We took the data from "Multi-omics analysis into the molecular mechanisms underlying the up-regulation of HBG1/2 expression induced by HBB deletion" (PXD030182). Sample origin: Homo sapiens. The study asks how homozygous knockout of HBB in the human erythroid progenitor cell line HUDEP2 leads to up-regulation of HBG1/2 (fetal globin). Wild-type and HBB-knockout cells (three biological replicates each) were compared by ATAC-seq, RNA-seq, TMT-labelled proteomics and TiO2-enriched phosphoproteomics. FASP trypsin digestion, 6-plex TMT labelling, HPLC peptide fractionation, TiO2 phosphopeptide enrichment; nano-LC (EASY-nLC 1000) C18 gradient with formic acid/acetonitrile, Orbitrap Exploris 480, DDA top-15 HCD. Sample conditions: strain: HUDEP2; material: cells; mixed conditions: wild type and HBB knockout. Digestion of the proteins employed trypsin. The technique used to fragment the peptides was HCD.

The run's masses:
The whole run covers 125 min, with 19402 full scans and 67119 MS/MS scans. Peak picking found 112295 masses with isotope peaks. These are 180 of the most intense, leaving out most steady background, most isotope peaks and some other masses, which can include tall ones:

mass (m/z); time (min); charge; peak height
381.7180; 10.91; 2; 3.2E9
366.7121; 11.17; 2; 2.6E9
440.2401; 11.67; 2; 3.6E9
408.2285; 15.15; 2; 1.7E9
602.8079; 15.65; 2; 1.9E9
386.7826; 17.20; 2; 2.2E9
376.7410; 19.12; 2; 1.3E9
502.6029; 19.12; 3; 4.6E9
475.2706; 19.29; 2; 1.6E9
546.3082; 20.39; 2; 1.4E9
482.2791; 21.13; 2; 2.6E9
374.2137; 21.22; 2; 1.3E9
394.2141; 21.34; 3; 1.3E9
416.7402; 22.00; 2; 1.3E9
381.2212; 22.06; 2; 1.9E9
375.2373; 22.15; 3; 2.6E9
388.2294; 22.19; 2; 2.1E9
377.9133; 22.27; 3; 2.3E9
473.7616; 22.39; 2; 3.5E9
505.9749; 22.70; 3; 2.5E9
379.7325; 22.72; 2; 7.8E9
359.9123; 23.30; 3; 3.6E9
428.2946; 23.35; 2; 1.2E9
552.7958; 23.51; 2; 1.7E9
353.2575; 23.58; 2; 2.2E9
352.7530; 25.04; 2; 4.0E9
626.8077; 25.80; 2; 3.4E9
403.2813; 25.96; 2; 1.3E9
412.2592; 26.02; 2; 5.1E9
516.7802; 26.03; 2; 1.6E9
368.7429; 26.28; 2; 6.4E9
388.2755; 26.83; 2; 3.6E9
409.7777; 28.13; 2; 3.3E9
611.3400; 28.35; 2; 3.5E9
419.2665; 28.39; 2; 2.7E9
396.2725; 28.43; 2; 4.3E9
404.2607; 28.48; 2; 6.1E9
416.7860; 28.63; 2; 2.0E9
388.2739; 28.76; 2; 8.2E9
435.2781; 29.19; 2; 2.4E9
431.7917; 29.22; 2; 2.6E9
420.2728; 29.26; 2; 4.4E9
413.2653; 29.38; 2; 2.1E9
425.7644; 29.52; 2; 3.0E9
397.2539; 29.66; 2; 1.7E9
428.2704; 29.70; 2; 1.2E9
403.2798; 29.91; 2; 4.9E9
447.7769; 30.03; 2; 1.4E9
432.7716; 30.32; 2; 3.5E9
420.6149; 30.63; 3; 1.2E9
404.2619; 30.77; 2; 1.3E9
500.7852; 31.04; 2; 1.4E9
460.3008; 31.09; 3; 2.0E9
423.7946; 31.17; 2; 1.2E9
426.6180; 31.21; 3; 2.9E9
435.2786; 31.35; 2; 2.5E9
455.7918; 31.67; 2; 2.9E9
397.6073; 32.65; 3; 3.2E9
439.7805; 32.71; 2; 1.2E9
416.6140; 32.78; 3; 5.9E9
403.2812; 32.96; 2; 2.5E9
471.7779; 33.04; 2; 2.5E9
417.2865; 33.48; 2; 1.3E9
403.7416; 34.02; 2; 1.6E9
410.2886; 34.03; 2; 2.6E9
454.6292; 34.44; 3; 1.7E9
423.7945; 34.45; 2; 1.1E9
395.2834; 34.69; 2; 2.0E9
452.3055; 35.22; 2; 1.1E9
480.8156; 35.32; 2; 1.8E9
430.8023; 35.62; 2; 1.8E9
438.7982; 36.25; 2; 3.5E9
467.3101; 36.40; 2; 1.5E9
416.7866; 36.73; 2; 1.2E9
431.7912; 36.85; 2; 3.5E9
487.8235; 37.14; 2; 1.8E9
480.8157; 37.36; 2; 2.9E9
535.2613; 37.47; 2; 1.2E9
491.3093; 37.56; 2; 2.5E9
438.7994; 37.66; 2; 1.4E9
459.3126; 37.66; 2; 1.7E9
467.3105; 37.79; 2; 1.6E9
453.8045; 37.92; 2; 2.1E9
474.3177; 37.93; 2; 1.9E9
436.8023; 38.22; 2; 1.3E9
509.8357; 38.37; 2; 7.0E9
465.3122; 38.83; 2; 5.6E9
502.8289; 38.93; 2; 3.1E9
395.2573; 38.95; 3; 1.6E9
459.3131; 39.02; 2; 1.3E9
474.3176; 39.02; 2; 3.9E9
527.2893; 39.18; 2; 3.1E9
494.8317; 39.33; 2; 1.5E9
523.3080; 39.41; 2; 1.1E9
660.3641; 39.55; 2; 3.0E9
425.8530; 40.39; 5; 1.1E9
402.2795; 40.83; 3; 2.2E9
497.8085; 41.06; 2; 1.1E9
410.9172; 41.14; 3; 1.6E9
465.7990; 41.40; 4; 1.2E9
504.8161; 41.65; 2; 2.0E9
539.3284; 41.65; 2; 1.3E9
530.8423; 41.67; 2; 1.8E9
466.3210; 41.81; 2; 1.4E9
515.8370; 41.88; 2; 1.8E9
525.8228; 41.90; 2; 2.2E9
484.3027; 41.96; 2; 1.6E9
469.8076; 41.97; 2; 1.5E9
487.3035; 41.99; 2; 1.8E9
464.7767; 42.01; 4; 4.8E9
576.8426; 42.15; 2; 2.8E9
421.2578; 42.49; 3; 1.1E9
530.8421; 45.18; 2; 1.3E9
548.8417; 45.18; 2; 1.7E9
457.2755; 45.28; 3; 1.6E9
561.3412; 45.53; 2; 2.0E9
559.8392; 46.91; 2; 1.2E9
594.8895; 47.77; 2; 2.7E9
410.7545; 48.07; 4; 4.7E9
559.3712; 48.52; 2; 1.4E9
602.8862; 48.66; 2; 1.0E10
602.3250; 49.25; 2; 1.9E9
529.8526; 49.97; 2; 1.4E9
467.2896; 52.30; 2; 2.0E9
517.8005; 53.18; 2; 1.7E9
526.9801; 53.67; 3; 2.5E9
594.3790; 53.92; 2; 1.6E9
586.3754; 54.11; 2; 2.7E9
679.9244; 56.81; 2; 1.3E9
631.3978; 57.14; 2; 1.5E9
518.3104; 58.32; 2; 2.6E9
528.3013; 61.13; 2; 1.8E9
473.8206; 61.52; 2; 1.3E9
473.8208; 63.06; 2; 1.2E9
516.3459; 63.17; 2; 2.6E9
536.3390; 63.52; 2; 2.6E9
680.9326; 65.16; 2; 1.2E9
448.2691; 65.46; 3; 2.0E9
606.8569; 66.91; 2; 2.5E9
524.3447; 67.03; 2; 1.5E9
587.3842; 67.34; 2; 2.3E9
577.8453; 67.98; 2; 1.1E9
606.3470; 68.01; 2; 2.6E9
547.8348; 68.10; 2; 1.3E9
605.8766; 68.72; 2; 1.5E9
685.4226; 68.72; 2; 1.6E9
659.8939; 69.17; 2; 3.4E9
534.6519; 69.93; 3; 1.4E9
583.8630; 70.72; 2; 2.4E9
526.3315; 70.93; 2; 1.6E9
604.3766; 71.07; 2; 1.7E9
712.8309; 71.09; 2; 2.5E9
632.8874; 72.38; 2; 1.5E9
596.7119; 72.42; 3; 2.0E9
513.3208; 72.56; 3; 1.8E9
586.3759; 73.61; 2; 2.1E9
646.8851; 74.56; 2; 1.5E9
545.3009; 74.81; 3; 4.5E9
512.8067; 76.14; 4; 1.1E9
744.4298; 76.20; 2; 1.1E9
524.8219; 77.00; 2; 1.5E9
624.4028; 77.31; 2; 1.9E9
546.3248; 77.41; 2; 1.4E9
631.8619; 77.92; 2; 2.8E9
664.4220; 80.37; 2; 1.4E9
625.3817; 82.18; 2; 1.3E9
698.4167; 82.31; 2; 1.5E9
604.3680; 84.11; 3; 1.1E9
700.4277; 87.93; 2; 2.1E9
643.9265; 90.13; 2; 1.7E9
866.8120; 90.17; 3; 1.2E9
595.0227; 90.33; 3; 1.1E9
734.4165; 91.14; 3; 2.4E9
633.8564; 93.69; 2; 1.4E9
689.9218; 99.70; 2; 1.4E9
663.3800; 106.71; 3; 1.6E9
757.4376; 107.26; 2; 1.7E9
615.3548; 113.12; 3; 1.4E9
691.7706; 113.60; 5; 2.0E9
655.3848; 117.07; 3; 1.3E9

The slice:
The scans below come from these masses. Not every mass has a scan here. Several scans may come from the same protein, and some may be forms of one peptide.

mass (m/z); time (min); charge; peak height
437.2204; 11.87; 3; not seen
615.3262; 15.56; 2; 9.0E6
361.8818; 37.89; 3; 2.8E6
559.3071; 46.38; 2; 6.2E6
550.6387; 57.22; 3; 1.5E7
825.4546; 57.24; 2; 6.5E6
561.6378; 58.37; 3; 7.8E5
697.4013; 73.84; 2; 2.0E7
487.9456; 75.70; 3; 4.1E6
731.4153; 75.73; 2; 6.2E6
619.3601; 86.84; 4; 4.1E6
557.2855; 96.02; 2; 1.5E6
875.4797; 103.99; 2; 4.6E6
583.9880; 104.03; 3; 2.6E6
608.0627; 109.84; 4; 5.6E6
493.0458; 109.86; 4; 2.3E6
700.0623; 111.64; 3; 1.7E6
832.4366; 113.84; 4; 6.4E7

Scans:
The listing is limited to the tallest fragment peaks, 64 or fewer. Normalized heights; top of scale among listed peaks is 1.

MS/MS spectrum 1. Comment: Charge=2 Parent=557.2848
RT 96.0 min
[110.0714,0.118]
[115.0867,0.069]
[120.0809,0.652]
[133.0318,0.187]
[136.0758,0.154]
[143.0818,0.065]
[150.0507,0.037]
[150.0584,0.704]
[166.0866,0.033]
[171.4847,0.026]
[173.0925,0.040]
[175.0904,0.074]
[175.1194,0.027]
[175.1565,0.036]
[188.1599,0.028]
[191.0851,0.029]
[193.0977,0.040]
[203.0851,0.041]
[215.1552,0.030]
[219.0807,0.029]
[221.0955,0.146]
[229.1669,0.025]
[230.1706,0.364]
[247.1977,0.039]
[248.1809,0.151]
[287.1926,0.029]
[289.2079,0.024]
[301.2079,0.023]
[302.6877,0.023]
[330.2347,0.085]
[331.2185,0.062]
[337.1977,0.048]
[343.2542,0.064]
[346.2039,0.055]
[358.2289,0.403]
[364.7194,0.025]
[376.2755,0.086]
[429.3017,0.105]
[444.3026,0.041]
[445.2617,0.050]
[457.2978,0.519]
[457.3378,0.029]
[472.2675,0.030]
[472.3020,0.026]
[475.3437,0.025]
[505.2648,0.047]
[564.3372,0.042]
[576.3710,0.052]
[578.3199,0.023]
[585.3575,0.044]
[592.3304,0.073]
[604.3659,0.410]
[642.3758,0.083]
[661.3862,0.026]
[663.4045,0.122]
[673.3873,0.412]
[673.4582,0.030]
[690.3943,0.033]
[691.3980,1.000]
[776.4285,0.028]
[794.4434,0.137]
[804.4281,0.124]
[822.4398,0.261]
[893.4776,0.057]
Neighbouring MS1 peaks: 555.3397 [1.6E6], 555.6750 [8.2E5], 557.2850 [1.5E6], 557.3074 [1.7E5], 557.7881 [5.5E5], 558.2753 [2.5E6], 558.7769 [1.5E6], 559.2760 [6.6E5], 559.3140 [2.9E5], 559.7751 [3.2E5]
ID: (+229.16)-QVFSMAAM
Confidence in the match: very high
Interpreted peaks:
mz,ion
150.0584,y1
221.0955,y2
358.2289,b1
457.2978,b2
604.3659,b3
691.3980,b4
822.4398,b5
893.4776,b6
203.0851,y2-H2O
673.3873,b4-H2O
804.4281,b5-H2O
330.2347,a1
429.3017,a2
576.3710,a3
663.4045,a4
794.4434,a5
115.0867,int. AA-CO
143.0818,int. AA
191.0851,int. SM-CO
219.0807,int. SM
120.0809,imm F
230.1706,tag ion

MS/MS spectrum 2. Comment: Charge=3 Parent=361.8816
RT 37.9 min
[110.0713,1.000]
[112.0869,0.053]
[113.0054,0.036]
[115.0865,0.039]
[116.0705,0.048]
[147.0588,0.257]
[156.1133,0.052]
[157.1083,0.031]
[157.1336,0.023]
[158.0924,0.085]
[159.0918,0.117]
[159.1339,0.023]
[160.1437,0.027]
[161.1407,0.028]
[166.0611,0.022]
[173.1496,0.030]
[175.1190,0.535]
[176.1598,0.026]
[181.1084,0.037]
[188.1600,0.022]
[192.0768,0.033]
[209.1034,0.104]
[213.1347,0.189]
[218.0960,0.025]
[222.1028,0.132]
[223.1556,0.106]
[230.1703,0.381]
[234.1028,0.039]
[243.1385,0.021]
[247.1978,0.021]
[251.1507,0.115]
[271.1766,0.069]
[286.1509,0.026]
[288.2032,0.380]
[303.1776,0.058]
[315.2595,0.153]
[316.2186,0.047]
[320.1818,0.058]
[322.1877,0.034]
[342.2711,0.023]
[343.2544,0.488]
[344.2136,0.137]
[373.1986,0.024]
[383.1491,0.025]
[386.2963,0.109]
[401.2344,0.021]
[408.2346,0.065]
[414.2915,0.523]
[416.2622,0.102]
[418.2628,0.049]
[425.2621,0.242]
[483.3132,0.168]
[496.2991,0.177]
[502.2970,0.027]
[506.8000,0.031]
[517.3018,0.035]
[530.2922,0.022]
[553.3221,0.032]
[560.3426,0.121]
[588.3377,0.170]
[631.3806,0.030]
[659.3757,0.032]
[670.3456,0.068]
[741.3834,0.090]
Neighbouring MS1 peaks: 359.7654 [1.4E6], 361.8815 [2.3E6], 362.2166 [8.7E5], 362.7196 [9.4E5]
ID: [+229.1629]-LAC[+71.0371]AHLR
Confidence in the match: high
Interpreted peaks:
mz,ion
175.1190,y1
288.2032,y2
425.2621,y3
213.1347,y3²⁺
496.2991,y4
670.3456,y5
741.3834,y6
343.2544,b1
414.2915,b2
588.3377,b3
659.3757,b4
157.1083,y1-H2O
158.0924,y1-NH3
271.1766,y2-NH3
408.2346,y3-NH3
315.2595,a1
386.2963,a2
560.3426,a3
631.3806,a4
181.1084,int. AH-CO
209.1034,int. AH
223.1556,int. HL-CO
251.1507,int. HL
322.1877,int. AHL
383.1491,int. C[+71.0371]AH
110.0713,imm H
112.0869,imm R-NH3
230.1703,tag ion

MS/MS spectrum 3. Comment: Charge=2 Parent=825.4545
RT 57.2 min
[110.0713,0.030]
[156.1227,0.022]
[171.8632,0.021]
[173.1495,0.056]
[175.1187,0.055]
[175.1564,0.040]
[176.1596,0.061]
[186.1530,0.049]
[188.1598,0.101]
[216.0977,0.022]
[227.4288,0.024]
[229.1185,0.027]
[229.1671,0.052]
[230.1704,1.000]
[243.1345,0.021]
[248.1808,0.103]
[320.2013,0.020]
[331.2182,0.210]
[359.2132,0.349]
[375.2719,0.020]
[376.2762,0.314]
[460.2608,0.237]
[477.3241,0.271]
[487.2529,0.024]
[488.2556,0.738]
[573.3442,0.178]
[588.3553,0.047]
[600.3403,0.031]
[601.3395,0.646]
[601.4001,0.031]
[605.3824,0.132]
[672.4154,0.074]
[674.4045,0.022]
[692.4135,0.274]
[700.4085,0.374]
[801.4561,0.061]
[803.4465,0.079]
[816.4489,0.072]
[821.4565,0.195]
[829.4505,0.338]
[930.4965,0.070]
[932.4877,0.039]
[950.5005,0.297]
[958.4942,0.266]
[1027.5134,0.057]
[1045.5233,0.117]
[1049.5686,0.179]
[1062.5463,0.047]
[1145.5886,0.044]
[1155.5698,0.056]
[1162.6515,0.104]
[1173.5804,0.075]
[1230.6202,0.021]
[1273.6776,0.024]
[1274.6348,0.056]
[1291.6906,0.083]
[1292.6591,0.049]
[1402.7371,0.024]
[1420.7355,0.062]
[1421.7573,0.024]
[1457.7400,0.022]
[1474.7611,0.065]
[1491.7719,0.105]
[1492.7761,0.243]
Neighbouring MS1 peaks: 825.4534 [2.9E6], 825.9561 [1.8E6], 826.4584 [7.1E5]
ID: (+229.16)-EELVEESQTK(+229.16)
Confidence in the match: very high
Interpreted peaks:
mz,ion
376.2762,y1
477.3241,y2
605.3824,y3
692.4135,y4
821.4565,y5
950.5005,y6
1049.5686,y7
1162.6515,y8
1291.6906,y9
359.2132,b1
488.2556,b2
601.3395,b3
700.4085,b4
829.4505,b5
958.4942,b6
1045.5233,b7
1173.5804,b8
1274.6348,b9
588.3553,y3-NH3
674.4045,y4-H2O
803.4465,y5-H2O
932.4877,y6-H2O
1273.6776,y9-H2O
1027.5134,b7-H2O
1155.5698,b8-H2O
331.2182,a1
460.2608,a2
573.3442,a3
672.4154,a4
801.4561,a5
930.4965,a6
1145.5886,a8
816.4489,parent-H2O²⁺
216.0977,int. SQ
229.1185,int. VE
243.1345,int. EL
230.1704,tag ion

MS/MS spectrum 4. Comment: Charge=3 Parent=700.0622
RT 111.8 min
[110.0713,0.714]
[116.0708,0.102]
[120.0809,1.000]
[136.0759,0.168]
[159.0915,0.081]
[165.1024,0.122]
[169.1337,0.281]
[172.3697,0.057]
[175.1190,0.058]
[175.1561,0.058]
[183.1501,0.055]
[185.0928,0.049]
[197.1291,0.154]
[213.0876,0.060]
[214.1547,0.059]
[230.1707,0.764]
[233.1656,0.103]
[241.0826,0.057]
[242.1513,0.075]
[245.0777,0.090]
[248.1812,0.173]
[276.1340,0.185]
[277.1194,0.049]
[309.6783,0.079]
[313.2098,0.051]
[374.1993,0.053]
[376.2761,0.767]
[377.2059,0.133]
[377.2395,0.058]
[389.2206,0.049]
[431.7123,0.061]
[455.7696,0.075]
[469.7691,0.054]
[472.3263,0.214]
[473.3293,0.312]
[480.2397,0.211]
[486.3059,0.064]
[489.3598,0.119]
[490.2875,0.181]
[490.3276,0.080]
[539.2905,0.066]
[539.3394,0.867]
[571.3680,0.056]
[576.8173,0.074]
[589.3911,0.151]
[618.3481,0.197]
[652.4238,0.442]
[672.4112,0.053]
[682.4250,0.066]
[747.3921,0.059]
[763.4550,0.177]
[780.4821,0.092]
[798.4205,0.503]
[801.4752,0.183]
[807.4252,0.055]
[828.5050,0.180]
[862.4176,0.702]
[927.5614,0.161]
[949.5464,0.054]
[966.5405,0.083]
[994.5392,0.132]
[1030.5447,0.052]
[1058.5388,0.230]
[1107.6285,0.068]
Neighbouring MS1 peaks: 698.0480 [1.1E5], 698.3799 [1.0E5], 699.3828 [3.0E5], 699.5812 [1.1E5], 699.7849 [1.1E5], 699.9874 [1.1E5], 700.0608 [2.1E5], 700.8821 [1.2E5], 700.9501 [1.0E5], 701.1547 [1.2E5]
ID: (+229.16)-M(+15.99)LQEDPVLFQLYK(+229.16)
Confidence in the match: very high
Interpreted peaks:
mz,ion
376.2761,y1
539.3394,y2
652.4238,y3
780.4821,y4
377.2059,b1
490.2875,b2
618.3481,b3
747.3921,b4
862.4176,b5
1058.5388,b7
763.4550,y4-NH3
455.7696,y5-NH3²⁺
798.4205,b5-CH4SO
994.5392,b7-CH4SO
1107.6285,b8-CH4SO
1030.5447,a7
169.1337,int. PV-CO
185.0928,int. DP-CO
197.1291,int. PV
213.0876,int. DP
214.1547,int. LQ-CO
242.1513,int. LQ
245.0777,int. ED
276.1340,int. FQ
389.2206,int. LFQ
120.0809,imm F
136.0759,imm Y
230.1707,tag ion

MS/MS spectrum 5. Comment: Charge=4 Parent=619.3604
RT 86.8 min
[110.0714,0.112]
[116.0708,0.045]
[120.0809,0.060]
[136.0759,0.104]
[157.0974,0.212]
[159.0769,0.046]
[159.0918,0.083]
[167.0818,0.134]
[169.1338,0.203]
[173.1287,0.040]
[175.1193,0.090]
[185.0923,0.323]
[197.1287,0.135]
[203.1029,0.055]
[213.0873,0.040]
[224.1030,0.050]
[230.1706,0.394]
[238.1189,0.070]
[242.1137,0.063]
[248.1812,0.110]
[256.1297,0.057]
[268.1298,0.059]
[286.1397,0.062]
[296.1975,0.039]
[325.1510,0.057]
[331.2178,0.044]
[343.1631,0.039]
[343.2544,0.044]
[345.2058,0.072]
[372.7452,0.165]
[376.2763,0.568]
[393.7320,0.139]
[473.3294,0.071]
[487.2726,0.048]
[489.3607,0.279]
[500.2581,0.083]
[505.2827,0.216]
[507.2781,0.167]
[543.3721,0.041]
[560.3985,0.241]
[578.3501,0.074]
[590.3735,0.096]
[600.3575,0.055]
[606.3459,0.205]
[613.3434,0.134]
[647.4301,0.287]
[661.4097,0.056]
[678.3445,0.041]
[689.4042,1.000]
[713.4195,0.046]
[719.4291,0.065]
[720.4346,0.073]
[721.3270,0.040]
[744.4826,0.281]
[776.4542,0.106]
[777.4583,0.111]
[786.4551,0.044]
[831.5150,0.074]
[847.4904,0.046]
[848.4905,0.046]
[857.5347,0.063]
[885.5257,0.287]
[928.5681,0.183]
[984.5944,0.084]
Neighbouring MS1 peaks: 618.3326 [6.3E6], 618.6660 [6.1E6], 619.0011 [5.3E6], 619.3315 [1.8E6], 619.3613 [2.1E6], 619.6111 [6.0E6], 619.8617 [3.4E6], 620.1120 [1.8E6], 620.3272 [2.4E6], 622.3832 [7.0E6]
ID: (+229.16)-TSSLAPVVGTTTTTPSPSAIK(+229.16)
Confidence in the match: very high
Interpreted peaks:
mz,ion
376.2763,y1
489.3607,y2
560.3985,y3
647.4301,y4
744.4826,y5
372.7452,y5²⁺
831.5150,y6
928.5681,y7
331.2178,b1
505.2827,b3
689.4042,b5
786.4551,b6
885.5257,b7
984.5944,b8
543.3721,y3-NH3
487.2726,b3-H2O
600.3575,b4-H2O
661.4097,a5
857.5347,a7
157.0974,int. VG
159.0769,int. GT
167.0818,int. PS-H2O
169.1338,int. PV-CO
185.0923,int. PS
197.1287,int. PV
203.1029,int. TT
238.1189,int. PSA-H2O
256.1297,int. PSA
268.1298,int. TPS-H2O
286.1397,int. TPS
296.1975,int. PVV
343.1631,int. SPSA
230.1706,tag ion
Apparently also in the isolation window: (+229.16)-YNVLGAETVLNQM(+15.99)R [z=3] - y1 175.1193, b2 507.2781, b3 606.3459, b4 719.4291, b5 776.4542, b6 847.4904

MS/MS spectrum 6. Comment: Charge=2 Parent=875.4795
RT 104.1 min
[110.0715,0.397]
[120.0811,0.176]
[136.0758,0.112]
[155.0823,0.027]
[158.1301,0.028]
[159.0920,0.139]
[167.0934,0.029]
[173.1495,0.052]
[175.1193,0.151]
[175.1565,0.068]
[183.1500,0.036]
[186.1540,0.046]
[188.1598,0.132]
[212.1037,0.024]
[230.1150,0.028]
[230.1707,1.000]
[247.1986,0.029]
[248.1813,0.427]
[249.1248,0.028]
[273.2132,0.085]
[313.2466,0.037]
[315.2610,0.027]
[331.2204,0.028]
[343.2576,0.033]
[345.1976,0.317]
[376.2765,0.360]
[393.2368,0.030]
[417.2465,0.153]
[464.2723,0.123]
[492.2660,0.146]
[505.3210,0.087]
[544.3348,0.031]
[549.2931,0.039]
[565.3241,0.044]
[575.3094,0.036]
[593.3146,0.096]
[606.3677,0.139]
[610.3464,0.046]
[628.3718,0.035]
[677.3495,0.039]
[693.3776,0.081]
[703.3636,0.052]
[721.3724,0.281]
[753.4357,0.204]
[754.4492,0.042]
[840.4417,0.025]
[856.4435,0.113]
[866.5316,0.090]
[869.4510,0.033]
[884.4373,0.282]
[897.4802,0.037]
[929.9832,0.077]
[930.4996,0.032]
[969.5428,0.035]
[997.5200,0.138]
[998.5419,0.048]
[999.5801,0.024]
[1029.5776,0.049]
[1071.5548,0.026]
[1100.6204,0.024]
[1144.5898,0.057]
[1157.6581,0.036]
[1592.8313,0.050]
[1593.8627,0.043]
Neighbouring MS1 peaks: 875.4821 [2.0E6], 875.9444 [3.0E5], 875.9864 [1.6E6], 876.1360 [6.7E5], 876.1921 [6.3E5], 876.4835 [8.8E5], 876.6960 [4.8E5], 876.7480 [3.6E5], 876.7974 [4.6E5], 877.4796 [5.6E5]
ID: (+229.16)-DFTQYIFTEK(+229.16)
Confidence in the match: very high
Interpreted peaks:
mz,ion
376.2765,y1
505.3210,y2
606.3677,y3
753.4357,y4
1029.5776,y6
345.1976,b1
492.2660,b2
593.3146,b3
721.3724,b4
884.4373,b5
997.5200,b6
1144.5898,b7
575.3094,b3-H2O
703.3636,b4-H2O
464.2723,a2
565.3241,a3
693.3776,a4
856.4435,a5
212.1037,int. TQ-H2O
230.1150,int. TQ
249.1248,int. FT
120.0811,imm F
136.0758,imm Y
230.1707,tag ion

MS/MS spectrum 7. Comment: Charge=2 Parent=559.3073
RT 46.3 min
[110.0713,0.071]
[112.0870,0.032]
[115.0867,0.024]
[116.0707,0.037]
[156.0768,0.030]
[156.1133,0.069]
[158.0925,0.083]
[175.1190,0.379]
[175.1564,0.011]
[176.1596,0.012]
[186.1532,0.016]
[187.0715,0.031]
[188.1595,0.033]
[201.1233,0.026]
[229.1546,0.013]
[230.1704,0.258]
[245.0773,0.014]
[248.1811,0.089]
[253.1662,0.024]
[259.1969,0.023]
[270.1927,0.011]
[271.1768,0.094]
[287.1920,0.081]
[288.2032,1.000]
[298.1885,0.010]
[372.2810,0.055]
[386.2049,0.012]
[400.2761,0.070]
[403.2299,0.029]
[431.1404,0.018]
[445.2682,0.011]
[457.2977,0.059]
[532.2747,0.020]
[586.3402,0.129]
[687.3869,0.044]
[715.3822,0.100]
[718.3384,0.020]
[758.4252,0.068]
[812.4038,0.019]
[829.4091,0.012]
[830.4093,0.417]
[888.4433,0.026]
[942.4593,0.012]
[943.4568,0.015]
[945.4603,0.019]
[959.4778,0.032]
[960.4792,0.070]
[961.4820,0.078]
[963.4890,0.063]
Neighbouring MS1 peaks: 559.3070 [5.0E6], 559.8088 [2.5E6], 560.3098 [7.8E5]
ID: (+229.16)-GLGEEDIR
Confidence in the match: very high
Interpreted peaks:
mz,ion
175.1190,y1
288.2032,y2
403.2299,y3
532.2747,y4
718.3384,y6
287.1920,b1
400.2761,b2
457.2977,b3
586.3402,b4
715.3822,b5
830.4093,b6
158.0925,y1-NH3
270.1927,y2-H2O
271.1768,y2-NH3
386.2049,y3-NH3
812.4038,b6-H2O
259.1969,a1
372.2810,a2
687.3869,a5
187.0715,int. GE
245.0773,int. ED
431.1404,int. GEED
112.0870,imm R-NH3
230.1704,tag ion

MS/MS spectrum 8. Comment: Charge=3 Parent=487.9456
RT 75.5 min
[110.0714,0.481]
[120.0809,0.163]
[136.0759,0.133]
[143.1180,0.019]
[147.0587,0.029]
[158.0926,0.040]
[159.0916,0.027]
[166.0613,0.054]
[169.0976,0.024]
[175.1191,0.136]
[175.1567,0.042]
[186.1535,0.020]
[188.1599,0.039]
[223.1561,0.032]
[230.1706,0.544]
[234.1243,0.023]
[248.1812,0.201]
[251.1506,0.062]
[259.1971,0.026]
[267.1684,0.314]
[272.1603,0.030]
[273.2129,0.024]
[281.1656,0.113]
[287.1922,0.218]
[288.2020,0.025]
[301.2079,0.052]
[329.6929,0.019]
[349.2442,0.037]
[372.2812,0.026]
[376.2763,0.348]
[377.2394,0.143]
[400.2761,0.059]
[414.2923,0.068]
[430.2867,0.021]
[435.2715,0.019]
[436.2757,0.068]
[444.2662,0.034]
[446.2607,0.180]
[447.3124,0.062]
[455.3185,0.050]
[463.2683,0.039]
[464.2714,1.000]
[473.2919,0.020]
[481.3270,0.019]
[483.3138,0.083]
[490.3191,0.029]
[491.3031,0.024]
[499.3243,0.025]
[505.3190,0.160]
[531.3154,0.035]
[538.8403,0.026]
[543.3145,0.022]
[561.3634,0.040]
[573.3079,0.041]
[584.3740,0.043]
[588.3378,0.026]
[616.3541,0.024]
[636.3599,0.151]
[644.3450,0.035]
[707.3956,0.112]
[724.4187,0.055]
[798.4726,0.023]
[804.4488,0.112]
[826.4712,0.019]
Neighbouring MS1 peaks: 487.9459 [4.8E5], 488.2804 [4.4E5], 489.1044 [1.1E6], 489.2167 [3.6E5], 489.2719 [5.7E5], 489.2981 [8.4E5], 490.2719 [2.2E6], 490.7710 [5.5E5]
ID: (+229.16)-FSPPPAMEK(+229.16)
Confidence in the match: very high
Interpreted peaks:
mz,ion
376.2763,y1
505.3190,y2
636.3599,y3
707.3956,y4
804.4488,y5
377.2394,b1
464.2714,b2
826.4712,b6
446.2607,b2-H2O
543.3145,b3-H2O
349.2442,a1
436.2757,a2
798.4726,a6
169.0976,int. PA
120.0809,imm F
230.1706,tag ion

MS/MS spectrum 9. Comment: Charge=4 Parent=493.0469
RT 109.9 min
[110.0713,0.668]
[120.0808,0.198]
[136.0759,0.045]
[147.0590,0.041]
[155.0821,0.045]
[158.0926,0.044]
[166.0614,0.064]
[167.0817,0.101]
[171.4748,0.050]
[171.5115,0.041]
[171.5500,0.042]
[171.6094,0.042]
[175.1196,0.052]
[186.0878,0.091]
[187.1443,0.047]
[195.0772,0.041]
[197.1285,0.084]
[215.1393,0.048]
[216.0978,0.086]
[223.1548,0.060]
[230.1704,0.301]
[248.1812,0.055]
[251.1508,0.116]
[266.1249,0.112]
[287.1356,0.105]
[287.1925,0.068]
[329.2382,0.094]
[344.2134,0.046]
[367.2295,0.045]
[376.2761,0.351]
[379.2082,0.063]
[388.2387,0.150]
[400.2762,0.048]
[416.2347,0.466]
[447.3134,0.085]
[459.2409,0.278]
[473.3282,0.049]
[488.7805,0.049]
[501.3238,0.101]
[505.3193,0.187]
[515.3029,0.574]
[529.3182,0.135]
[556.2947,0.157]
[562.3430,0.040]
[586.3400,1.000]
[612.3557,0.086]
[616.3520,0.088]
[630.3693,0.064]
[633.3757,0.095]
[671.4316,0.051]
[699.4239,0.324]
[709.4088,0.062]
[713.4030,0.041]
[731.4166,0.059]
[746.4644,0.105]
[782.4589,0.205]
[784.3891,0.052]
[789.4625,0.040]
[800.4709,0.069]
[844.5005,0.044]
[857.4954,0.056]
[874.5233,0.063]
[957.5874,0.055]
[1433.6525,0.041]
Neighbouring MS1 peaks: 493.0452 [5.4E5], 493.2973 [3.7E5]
ID: (+229.16)-GELTTLIHQLQEK(+229.16) via the M+1 peak
Confidence in the match: very high
Interpreted peaks:
mz,ion
376.2761,y1
505.3193,y2
633.3757,y3
746.4644,y4
874.5233,y5
287.1925,b1
416.2347,b2
529.3182,b3
630.3693,b4
731.4166,b5
844.5005,b6
957.5874,b7
616.3520,y3-NH3
857.4954,y5-NH3
612.3557,b4-H2O
713.4030,b5-H2O
388.2387,a2
501.3238,a3
379.2082,int. IHQ
110.0713,imm H
230.1704,tag ion

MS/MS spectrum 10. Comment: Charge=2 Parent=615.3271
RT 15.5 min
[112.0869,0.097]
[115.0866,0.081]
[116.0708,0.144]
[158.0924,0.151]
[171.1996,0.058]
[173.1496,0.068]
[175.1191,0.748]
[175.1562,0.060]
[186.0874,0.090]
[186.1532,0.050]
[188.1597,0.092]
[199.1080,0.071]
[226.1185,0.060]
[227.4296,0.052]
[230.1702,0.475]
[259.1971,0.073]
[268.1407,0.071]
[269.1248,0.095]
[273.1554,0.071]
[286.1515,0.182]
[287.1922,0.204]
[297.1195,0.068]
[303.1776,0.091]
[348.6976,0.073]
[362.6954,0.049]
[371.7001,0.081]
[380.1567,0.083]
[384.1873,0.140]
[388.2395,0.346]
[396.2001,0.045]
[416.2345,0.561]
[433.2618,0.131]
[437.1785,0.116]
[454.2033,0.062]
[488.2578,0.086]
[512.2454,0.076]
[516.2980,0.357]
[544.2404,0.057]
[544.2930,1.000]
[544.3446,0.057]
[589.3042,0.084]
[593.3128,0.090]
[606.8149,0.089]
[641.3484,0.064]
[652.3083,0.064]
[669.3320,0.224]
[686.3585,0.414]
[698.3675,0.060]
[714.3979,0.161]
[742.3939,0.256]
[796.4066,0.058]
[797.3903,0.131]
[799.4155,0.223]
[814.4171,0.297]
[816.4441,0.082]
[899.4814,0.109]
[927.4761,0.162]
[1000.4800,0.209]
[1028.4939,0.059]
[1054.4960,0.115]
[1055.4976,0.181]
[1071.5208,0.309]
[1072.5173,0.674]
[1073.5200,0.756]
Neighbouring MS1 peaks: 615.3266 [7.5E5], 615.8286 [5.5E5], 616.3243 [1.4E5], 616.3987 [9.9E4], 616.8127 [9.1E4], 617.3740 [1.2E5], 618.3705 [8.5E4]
ID: (+229.16)-GEQPTGQQR
Confidence in the match: very high
Interpreted peaks:
mz,ion
175.1191,y1
303.1776,y2
488.2578,y4
589.3042,y5
686.3585,y6
814.4171,y7
287.1922,b1
416.2345,b2
544.2930,b3
641.3484,b4
742.3939,b5
799.4155,b6
927.4761,b7
158.0924,y1-NH3
286.1515,y2-NH3
669.3320,y6-NH3
796.4066,y7-H2O
797.3903,y7-NH3
259.1971,a1
388.2395,a2
516.2980,a3
714.3979,a5
899.4814,a7
606.8149,parent-NH3²⁺
186.0874,int. GQ
199.1080,int. PT
226.1185,int. QP
384.1873,int. QPTG
512.2454,int. PTGQQ
112.0869,imm R-NH3
230.1702,tag ion

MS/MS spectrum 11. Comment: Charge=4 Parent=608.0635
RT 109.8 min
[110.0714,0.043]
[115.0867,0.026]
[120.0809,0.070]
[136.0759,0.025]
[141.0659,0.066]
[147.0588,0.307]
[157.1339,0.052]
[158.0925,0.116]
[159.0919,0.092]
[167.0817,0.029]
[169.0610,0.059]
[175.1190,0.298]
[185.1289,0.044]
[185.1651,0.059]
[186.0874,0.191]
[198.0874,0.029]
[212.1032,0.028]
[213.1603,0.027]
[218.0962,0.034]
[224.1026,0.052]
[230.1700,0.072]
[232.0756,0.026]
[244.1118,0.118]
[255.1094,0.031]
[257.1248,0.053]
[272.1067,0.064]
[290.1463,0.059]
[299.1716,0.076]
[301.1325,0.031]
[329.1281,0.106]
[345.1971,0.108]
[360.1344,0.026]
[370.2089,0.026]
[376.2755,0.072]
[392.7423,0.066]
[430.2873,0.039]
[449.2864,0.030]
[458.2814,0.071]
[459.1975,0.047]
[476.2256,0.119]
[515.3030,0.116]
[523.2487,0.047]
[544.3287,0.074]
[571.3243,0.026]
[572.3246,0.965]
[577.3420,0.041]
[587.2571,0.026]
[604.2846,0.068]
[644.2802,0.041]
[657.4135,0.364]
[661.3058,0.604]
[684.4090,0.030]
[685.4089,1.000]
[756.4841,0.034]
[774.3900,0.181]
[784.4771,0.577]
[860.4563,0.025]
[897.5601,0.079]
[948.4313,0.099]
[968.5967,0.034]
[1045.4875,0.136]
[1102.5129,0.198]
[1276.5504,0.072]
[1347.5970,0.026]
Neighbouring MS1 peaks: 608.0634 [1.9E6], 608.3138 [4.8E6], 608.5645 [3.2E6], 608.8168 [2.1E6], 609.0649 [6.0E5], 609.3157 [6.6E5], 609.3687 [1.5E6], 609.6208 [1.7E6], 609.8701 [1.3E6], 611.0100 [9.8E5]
ID: [+229.1629]-DLGGIVLANAC[+71.0371]GPC[+71.0371]IGQWDR
Confidence in the match: high
Interpreted peaks:
mz,ion
175.1190,y1
290.1463,y2
476.2256,y3
604.2846,y4
661.3058,y5
774.3900,y6
948.4313,y7
1045.4875,y8
523.2487,y8²⁺
1102.5129,y9
1276.5504,y10
1347.5970,y11
345.1971,b1
458.2814,b2
515.3030,b3
572.3246,b4
685.4089,b5
784.4771,b6
897.5601,b7
968.5967,b8
158.0925,y1-NH3
459.1975,y3-NH3
587.2571,y4-NH3
644.2802,y5-NH3
430.2873,a2
544.3287,a4
657.4135,a5
756.4841,a6
157.1339,int. LA-CO
185.1289,int. LA
185.1651,int. IV-CO
186.0874,int. AN
213.1603,int. IV
232.0756,int. C[+71.0371]G
244.1118,int. PC[+71.0371]-CO
257.1248,int. ANA
272.1067,int. PC[+71.0371]
299.1716,int. LAN
329.1281,int. C[+71.0371]GP
360.1344,int. NAC[+71.0371]
370.2089,int. LANA
159.0919,imm W
230.1700,tag ion

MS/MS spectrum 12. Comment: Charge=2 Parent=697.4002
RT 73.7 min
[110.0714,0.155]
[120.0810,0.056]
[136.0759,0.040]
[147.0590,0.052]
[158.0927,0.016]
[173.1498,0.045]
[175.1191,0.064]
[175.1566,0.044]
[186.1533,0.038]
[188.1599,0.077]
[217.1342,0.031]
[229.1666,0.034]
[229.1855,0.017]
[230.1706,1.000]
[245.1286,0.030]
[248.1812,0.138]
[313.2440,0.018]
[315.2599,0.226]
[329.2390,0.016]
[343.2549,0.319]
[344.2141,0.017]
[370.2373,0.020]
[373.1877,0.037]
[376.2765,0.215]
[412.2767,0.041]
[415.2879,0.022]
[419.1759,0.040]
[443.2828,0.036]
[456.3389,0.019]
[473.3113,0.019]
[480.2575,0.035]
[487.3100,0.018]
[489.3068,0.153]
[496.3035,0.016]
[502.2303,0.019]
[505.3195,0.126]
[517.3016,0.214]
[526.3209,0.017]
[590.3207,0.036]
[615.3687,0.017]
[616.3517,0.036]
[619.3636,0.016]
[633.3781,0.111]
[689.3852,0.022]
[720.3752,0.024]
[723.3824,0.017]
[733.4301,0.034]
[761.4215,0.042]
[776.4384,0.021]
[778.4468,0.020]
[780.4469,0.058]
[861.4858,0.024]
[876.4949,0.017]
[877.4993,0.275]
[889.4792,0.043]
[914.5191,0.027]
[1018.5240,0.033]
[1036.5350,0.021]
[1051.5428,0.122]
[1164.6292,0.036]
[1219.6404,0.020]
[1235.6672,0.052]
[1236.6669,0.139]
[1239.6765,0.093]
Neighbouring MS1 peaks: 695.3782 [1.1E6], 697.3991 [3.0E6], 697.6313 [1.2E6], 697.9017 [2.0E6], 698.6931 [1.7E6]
ID: [+229.1629]-LC[+71.0371]PFQEK[+229.1629]
Confidence in the match: high
Interpreted peaks:
mz,ion
376.2765,y1
505.3195,y2
633.3781,y3
780.4469,y4
877.4993,y5
1051.5428,y6
343.2549,b1
517.3016,b2
761.4215,b4
889.4792,b5
1018.5240,b6
487.3100,y2-H2O
615.3687,y3-H2O
616.3517,y3-NH3
315.2599,a1
489.3068,a2
733.4301,a4
861.4858,a5
217.1342,int. PF-CO
245.1286,int. PF
373.1877,int. PFQ
419.1759,int. C[+71.0371]PF
502.2303,int. PFQE
120.0810,imm F
230.1706,tag ion

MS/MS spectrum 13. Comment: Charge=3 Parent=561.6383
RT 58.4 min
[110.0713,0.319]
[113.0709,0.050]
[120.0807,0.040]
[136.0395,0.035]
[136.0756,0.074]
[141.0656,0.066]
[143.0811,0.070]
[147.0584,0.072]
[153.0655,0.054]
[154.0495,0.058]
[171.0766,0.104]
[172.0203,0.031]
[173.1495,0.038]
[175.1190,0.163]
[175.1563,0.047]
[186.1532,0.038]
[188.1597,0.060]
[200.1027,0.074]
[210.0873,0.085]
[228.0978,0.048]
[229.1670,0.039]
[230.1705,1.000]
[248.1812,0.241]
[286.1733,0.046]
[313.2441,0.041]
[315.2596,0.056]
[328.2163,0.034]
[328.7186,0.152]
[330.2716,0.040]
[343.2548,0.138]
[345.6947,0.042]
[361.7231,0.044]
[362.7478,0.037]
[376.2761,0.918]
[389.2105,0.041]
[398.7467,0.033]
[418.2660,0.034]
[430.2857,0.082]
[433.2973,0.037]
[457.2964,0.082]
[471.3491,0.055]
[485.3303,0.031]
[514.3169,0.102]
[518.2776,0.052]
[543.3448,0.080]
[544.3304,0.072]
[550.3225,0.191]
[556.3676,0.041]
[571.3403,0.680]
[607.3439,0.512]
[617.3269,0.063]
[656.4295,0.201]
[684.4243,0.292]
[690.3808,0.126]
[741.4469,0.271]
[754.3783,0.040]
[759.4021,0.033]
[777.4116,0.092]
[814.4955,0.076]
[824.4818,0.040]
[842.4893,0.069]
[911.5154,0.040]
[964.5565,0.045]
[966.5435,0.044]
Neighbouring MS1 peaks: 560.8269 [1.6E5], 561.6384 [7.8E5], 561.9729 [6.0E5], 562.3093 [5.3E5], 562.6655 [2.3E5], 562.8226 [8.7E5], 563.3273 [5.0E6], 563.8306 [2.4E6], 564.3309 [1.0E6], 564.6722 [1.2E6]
ID: [+229.1629]-LNGGLGTSM[+15.9949]GC[+71.0371]K[+229.1629]
Confidence in the match: high
Interpreted peaks:
mz,ion
376.2761,y1
550.3225,y2
607.3439,y3
754.3783,y4
343.2548,b1
457.2964,b2
514.3169,b3
571.3403,b4
684.4243,b5
741.4469,b6
842.4893,b7
690.3808,y4-CH4SO
777.4116,y5-CH4SO
824.4818,b7-H2O
911.5154,b8-H2O
315.2596,a1
543.3448,a4
656.4295,a5
814.4955,a7
230.1705,tag ion

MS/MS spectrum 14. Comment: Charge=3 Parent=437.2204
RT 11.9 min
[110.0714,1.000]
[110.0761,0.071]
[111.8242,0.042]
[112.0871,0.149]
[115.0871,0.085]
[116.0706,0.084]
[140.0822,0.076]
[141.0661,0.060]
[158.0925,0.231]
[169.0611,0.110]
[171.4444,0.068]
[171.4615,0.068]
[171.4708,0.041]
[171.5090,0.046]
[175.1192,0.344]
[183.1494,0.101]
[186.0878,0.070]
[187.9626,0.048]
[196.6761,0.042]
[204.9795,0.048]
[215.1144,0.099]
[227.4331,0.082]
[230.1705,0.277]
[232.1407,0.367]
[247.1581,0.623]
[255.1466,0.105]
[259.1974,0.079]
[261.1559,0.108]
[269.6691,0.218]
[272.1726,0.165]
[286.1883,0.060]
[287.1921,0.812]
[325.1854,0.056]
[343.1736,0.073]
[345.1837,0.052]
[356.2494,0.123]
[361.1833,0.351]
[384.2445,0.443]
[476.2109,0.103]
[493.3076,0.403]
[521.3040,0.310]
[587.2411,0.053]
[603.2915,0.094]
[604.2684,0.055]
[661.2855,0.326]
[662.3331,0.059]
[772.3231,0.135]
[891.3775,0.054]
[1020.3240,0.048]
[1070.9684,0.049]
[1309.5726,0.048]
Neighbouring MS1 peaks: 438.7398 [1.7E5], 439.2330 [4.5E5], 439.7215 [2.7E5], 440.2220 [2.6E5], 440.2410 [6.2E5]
ID: (+229.16)-GPHQGQDEGR
Confidence in the match: very high
Interpreted peaks:
mz,ion
175.1192,y1
232.1407,y2
361.1833,y3
476.2109,y4
604.2684,y5
661.2855,y6
287.1921,b1
384.2445,b2
521.3040,b3
261.1559,b3²⁺
325.1854,b4²⁺
158.0925,y1-NH3
215.1144,y2-NH3
343.1736,y3-H2O
587.2411,y5-NH3
772.3231,y7-NH3
345.1837,b5-NH3²⁺
259.1974,a1
356.2494,a2
493.3076,a3
186.0878,int. QG
110.0714,imm H
112.0871,imm R-NH3
230.1705,tag ion

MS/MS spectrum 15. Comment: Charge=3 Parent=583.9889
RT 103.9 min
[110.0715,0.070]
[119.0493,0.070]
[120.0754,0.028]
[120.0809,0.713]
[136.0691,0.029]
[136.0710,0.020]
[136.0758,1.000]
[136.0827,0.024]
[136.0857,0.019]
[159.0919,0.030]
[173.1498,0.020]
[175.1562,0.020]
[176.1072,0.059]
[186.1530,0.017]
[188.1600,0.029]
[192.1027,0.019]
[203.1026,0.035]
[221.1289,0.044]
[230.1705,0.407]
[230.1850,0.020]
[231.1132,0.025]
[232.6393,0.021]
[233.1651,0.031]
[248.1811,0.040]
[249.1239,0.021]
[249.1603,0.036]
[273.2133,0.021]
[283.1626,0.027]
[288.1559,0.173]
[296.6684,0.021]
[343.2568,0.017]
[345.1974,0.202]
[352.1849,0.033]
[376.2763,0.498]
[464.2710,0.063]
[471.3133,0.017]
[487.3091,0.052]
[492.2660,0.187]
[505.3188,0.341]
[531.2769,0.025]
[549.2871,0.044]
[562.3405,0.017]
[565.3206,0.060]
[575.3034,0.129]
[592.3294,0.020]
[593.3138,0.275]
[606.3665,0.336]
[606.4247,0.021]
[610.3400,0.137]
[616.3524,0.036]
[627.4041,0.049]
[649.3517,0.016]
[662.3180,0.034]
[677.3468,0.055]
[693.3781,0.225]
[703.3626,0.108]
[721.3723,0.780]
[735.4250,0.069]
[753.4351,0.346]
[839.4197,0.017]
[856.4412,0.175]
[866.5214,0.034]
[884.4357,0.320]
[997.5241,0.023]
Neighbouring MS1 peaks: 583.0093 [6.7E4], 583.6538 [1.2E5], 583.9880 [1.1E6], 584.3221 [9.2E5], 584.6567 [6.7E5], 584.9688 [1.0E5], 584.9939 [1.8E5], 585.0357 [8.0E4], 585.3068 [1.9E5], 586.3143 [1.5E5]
The same neutral mass as scan 6, at another charge and at about the same time. Shared peaks include that scan's b3, b4, b5, b6, y1, y2, y3 and y4.
ID: (+229.16)-DFTQYIFTEK(+229.16)
Confidence in the match: very high
Interpreted peaks:
mz,ion
376.2763,y1
505.3188,y2
606.3665,y3
753.4351,y4
866.5214,y5
345.1974,b1
492.2660,b2
593.3138,b3
721.3723,b4
884.4357,b5
997.5241,b6
487.3091,y2-H2O
735.4250,y4-H2O
575.3034,b3-H2O
703.3626,b4-H2O
464.2710,a2
565.3206,a3
693.3781,a4
856.4412,a5
221.1289,int. FT-CO
231.1132,int. FT-H2O
249.1239,int. FT
120.0809,imm F
136.0758,imm Y
230.1705,tag ion

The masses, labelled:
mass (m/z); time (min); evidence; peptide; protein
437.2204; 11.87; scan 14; (+229.16)-GPHQGQDEGR; SAMD1
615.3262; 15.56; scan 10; (+229.16)-GEQPTGQQR; PRCC
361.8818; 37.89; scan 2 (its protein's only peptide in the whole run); [+229.1629]-LAC[+71.0371]AHLR; COQ8B (rests on one peptide)
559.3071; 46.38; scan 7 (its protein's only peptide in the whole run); (+229.16)-GLGEEDIR; COQ8B (rests on one peptide)
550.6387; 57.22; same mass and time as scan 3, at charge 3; (+229.16)-EELVEESQTK(+229.16); PUDP
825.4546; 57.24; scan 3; (+229.16)-EELVEESQTK(+229.16); PUDP
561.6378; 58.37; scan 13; [+229.1629]-LNGGLGTSM[+15.9949]GC[+71.0371]K[+229.1629]; UGP2
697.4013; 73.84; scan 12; [+229.1629]-LC[+71.0371]PFQEK[+229.1629]; GTF2H1
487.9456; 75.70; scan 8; (+229.16)-FSPPPAMEK(+229.16); PUDP
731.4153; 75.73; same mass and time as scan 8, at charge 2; (+229.16)-FSPPPAMEK(+229.16); PUDP
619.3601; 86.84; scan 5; (+229.16)-TSSLAPVVGTTTTTPSPSAIK(+229.16); PRCC
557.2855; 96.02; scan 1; (+229.16)-QVFSMAAM; SAMD1
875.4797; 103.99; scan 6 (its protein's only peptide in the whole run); (+229.16)-DFTQYIFTEK(+229.16); NAF1 (rests on one peptide)
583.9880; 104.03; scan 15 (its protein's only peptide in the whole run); (+229.16)-DFTQYIFTEK(+229.16); NAF1 (rests on one peptide)
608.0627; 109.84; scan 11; [+229.1629]-DLGGIVLANAC[+71.0371]GPC[+71.0371]IGQWDR; ACO2
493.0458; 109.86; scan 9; (+229.16)-GELTTLIHQLQEK(+229.16) via the M+1 peak; KTN1
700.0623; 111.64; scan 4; (+229.16)-M(+15.99)LQEDPVLFQLYK(+229.16); GTF2H1
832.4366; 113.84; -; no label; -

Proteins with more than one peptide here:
- Scans 1 and 14: 2 peptides of Sterile alpha motif domain-containing protein 1 (SAMD1, Q6SPF0). These scans cover residues 384-393 and 403-410 of its 538 residues.
- Scans 2 and 7: 2 peptides of Atypical kinase COQ8B, mitochondrial (COQ8B, Q96D53). These scans cover residues 53-60 and 497-503 of its 544 residues.
- Scans 3 and 8: 2 peptides of Pseudouridine-5'-phosphatase (PUDP, Q08623). These scans cover residues 72-81 and 162-170 of its 228 residues.
- Scans 4 and 12: 2 peptides of General transcription factor IIH subunit 1 (GTF2H1, P32780). These scans cover residues 117-129 and 505-511 of its 548 residues.
- Scans 5 and 10: 2 peptides of Proline-rich protein PRCC (PRCC, Q92733). These scans cover residues 226-246 and 444-452 of its 491 residues.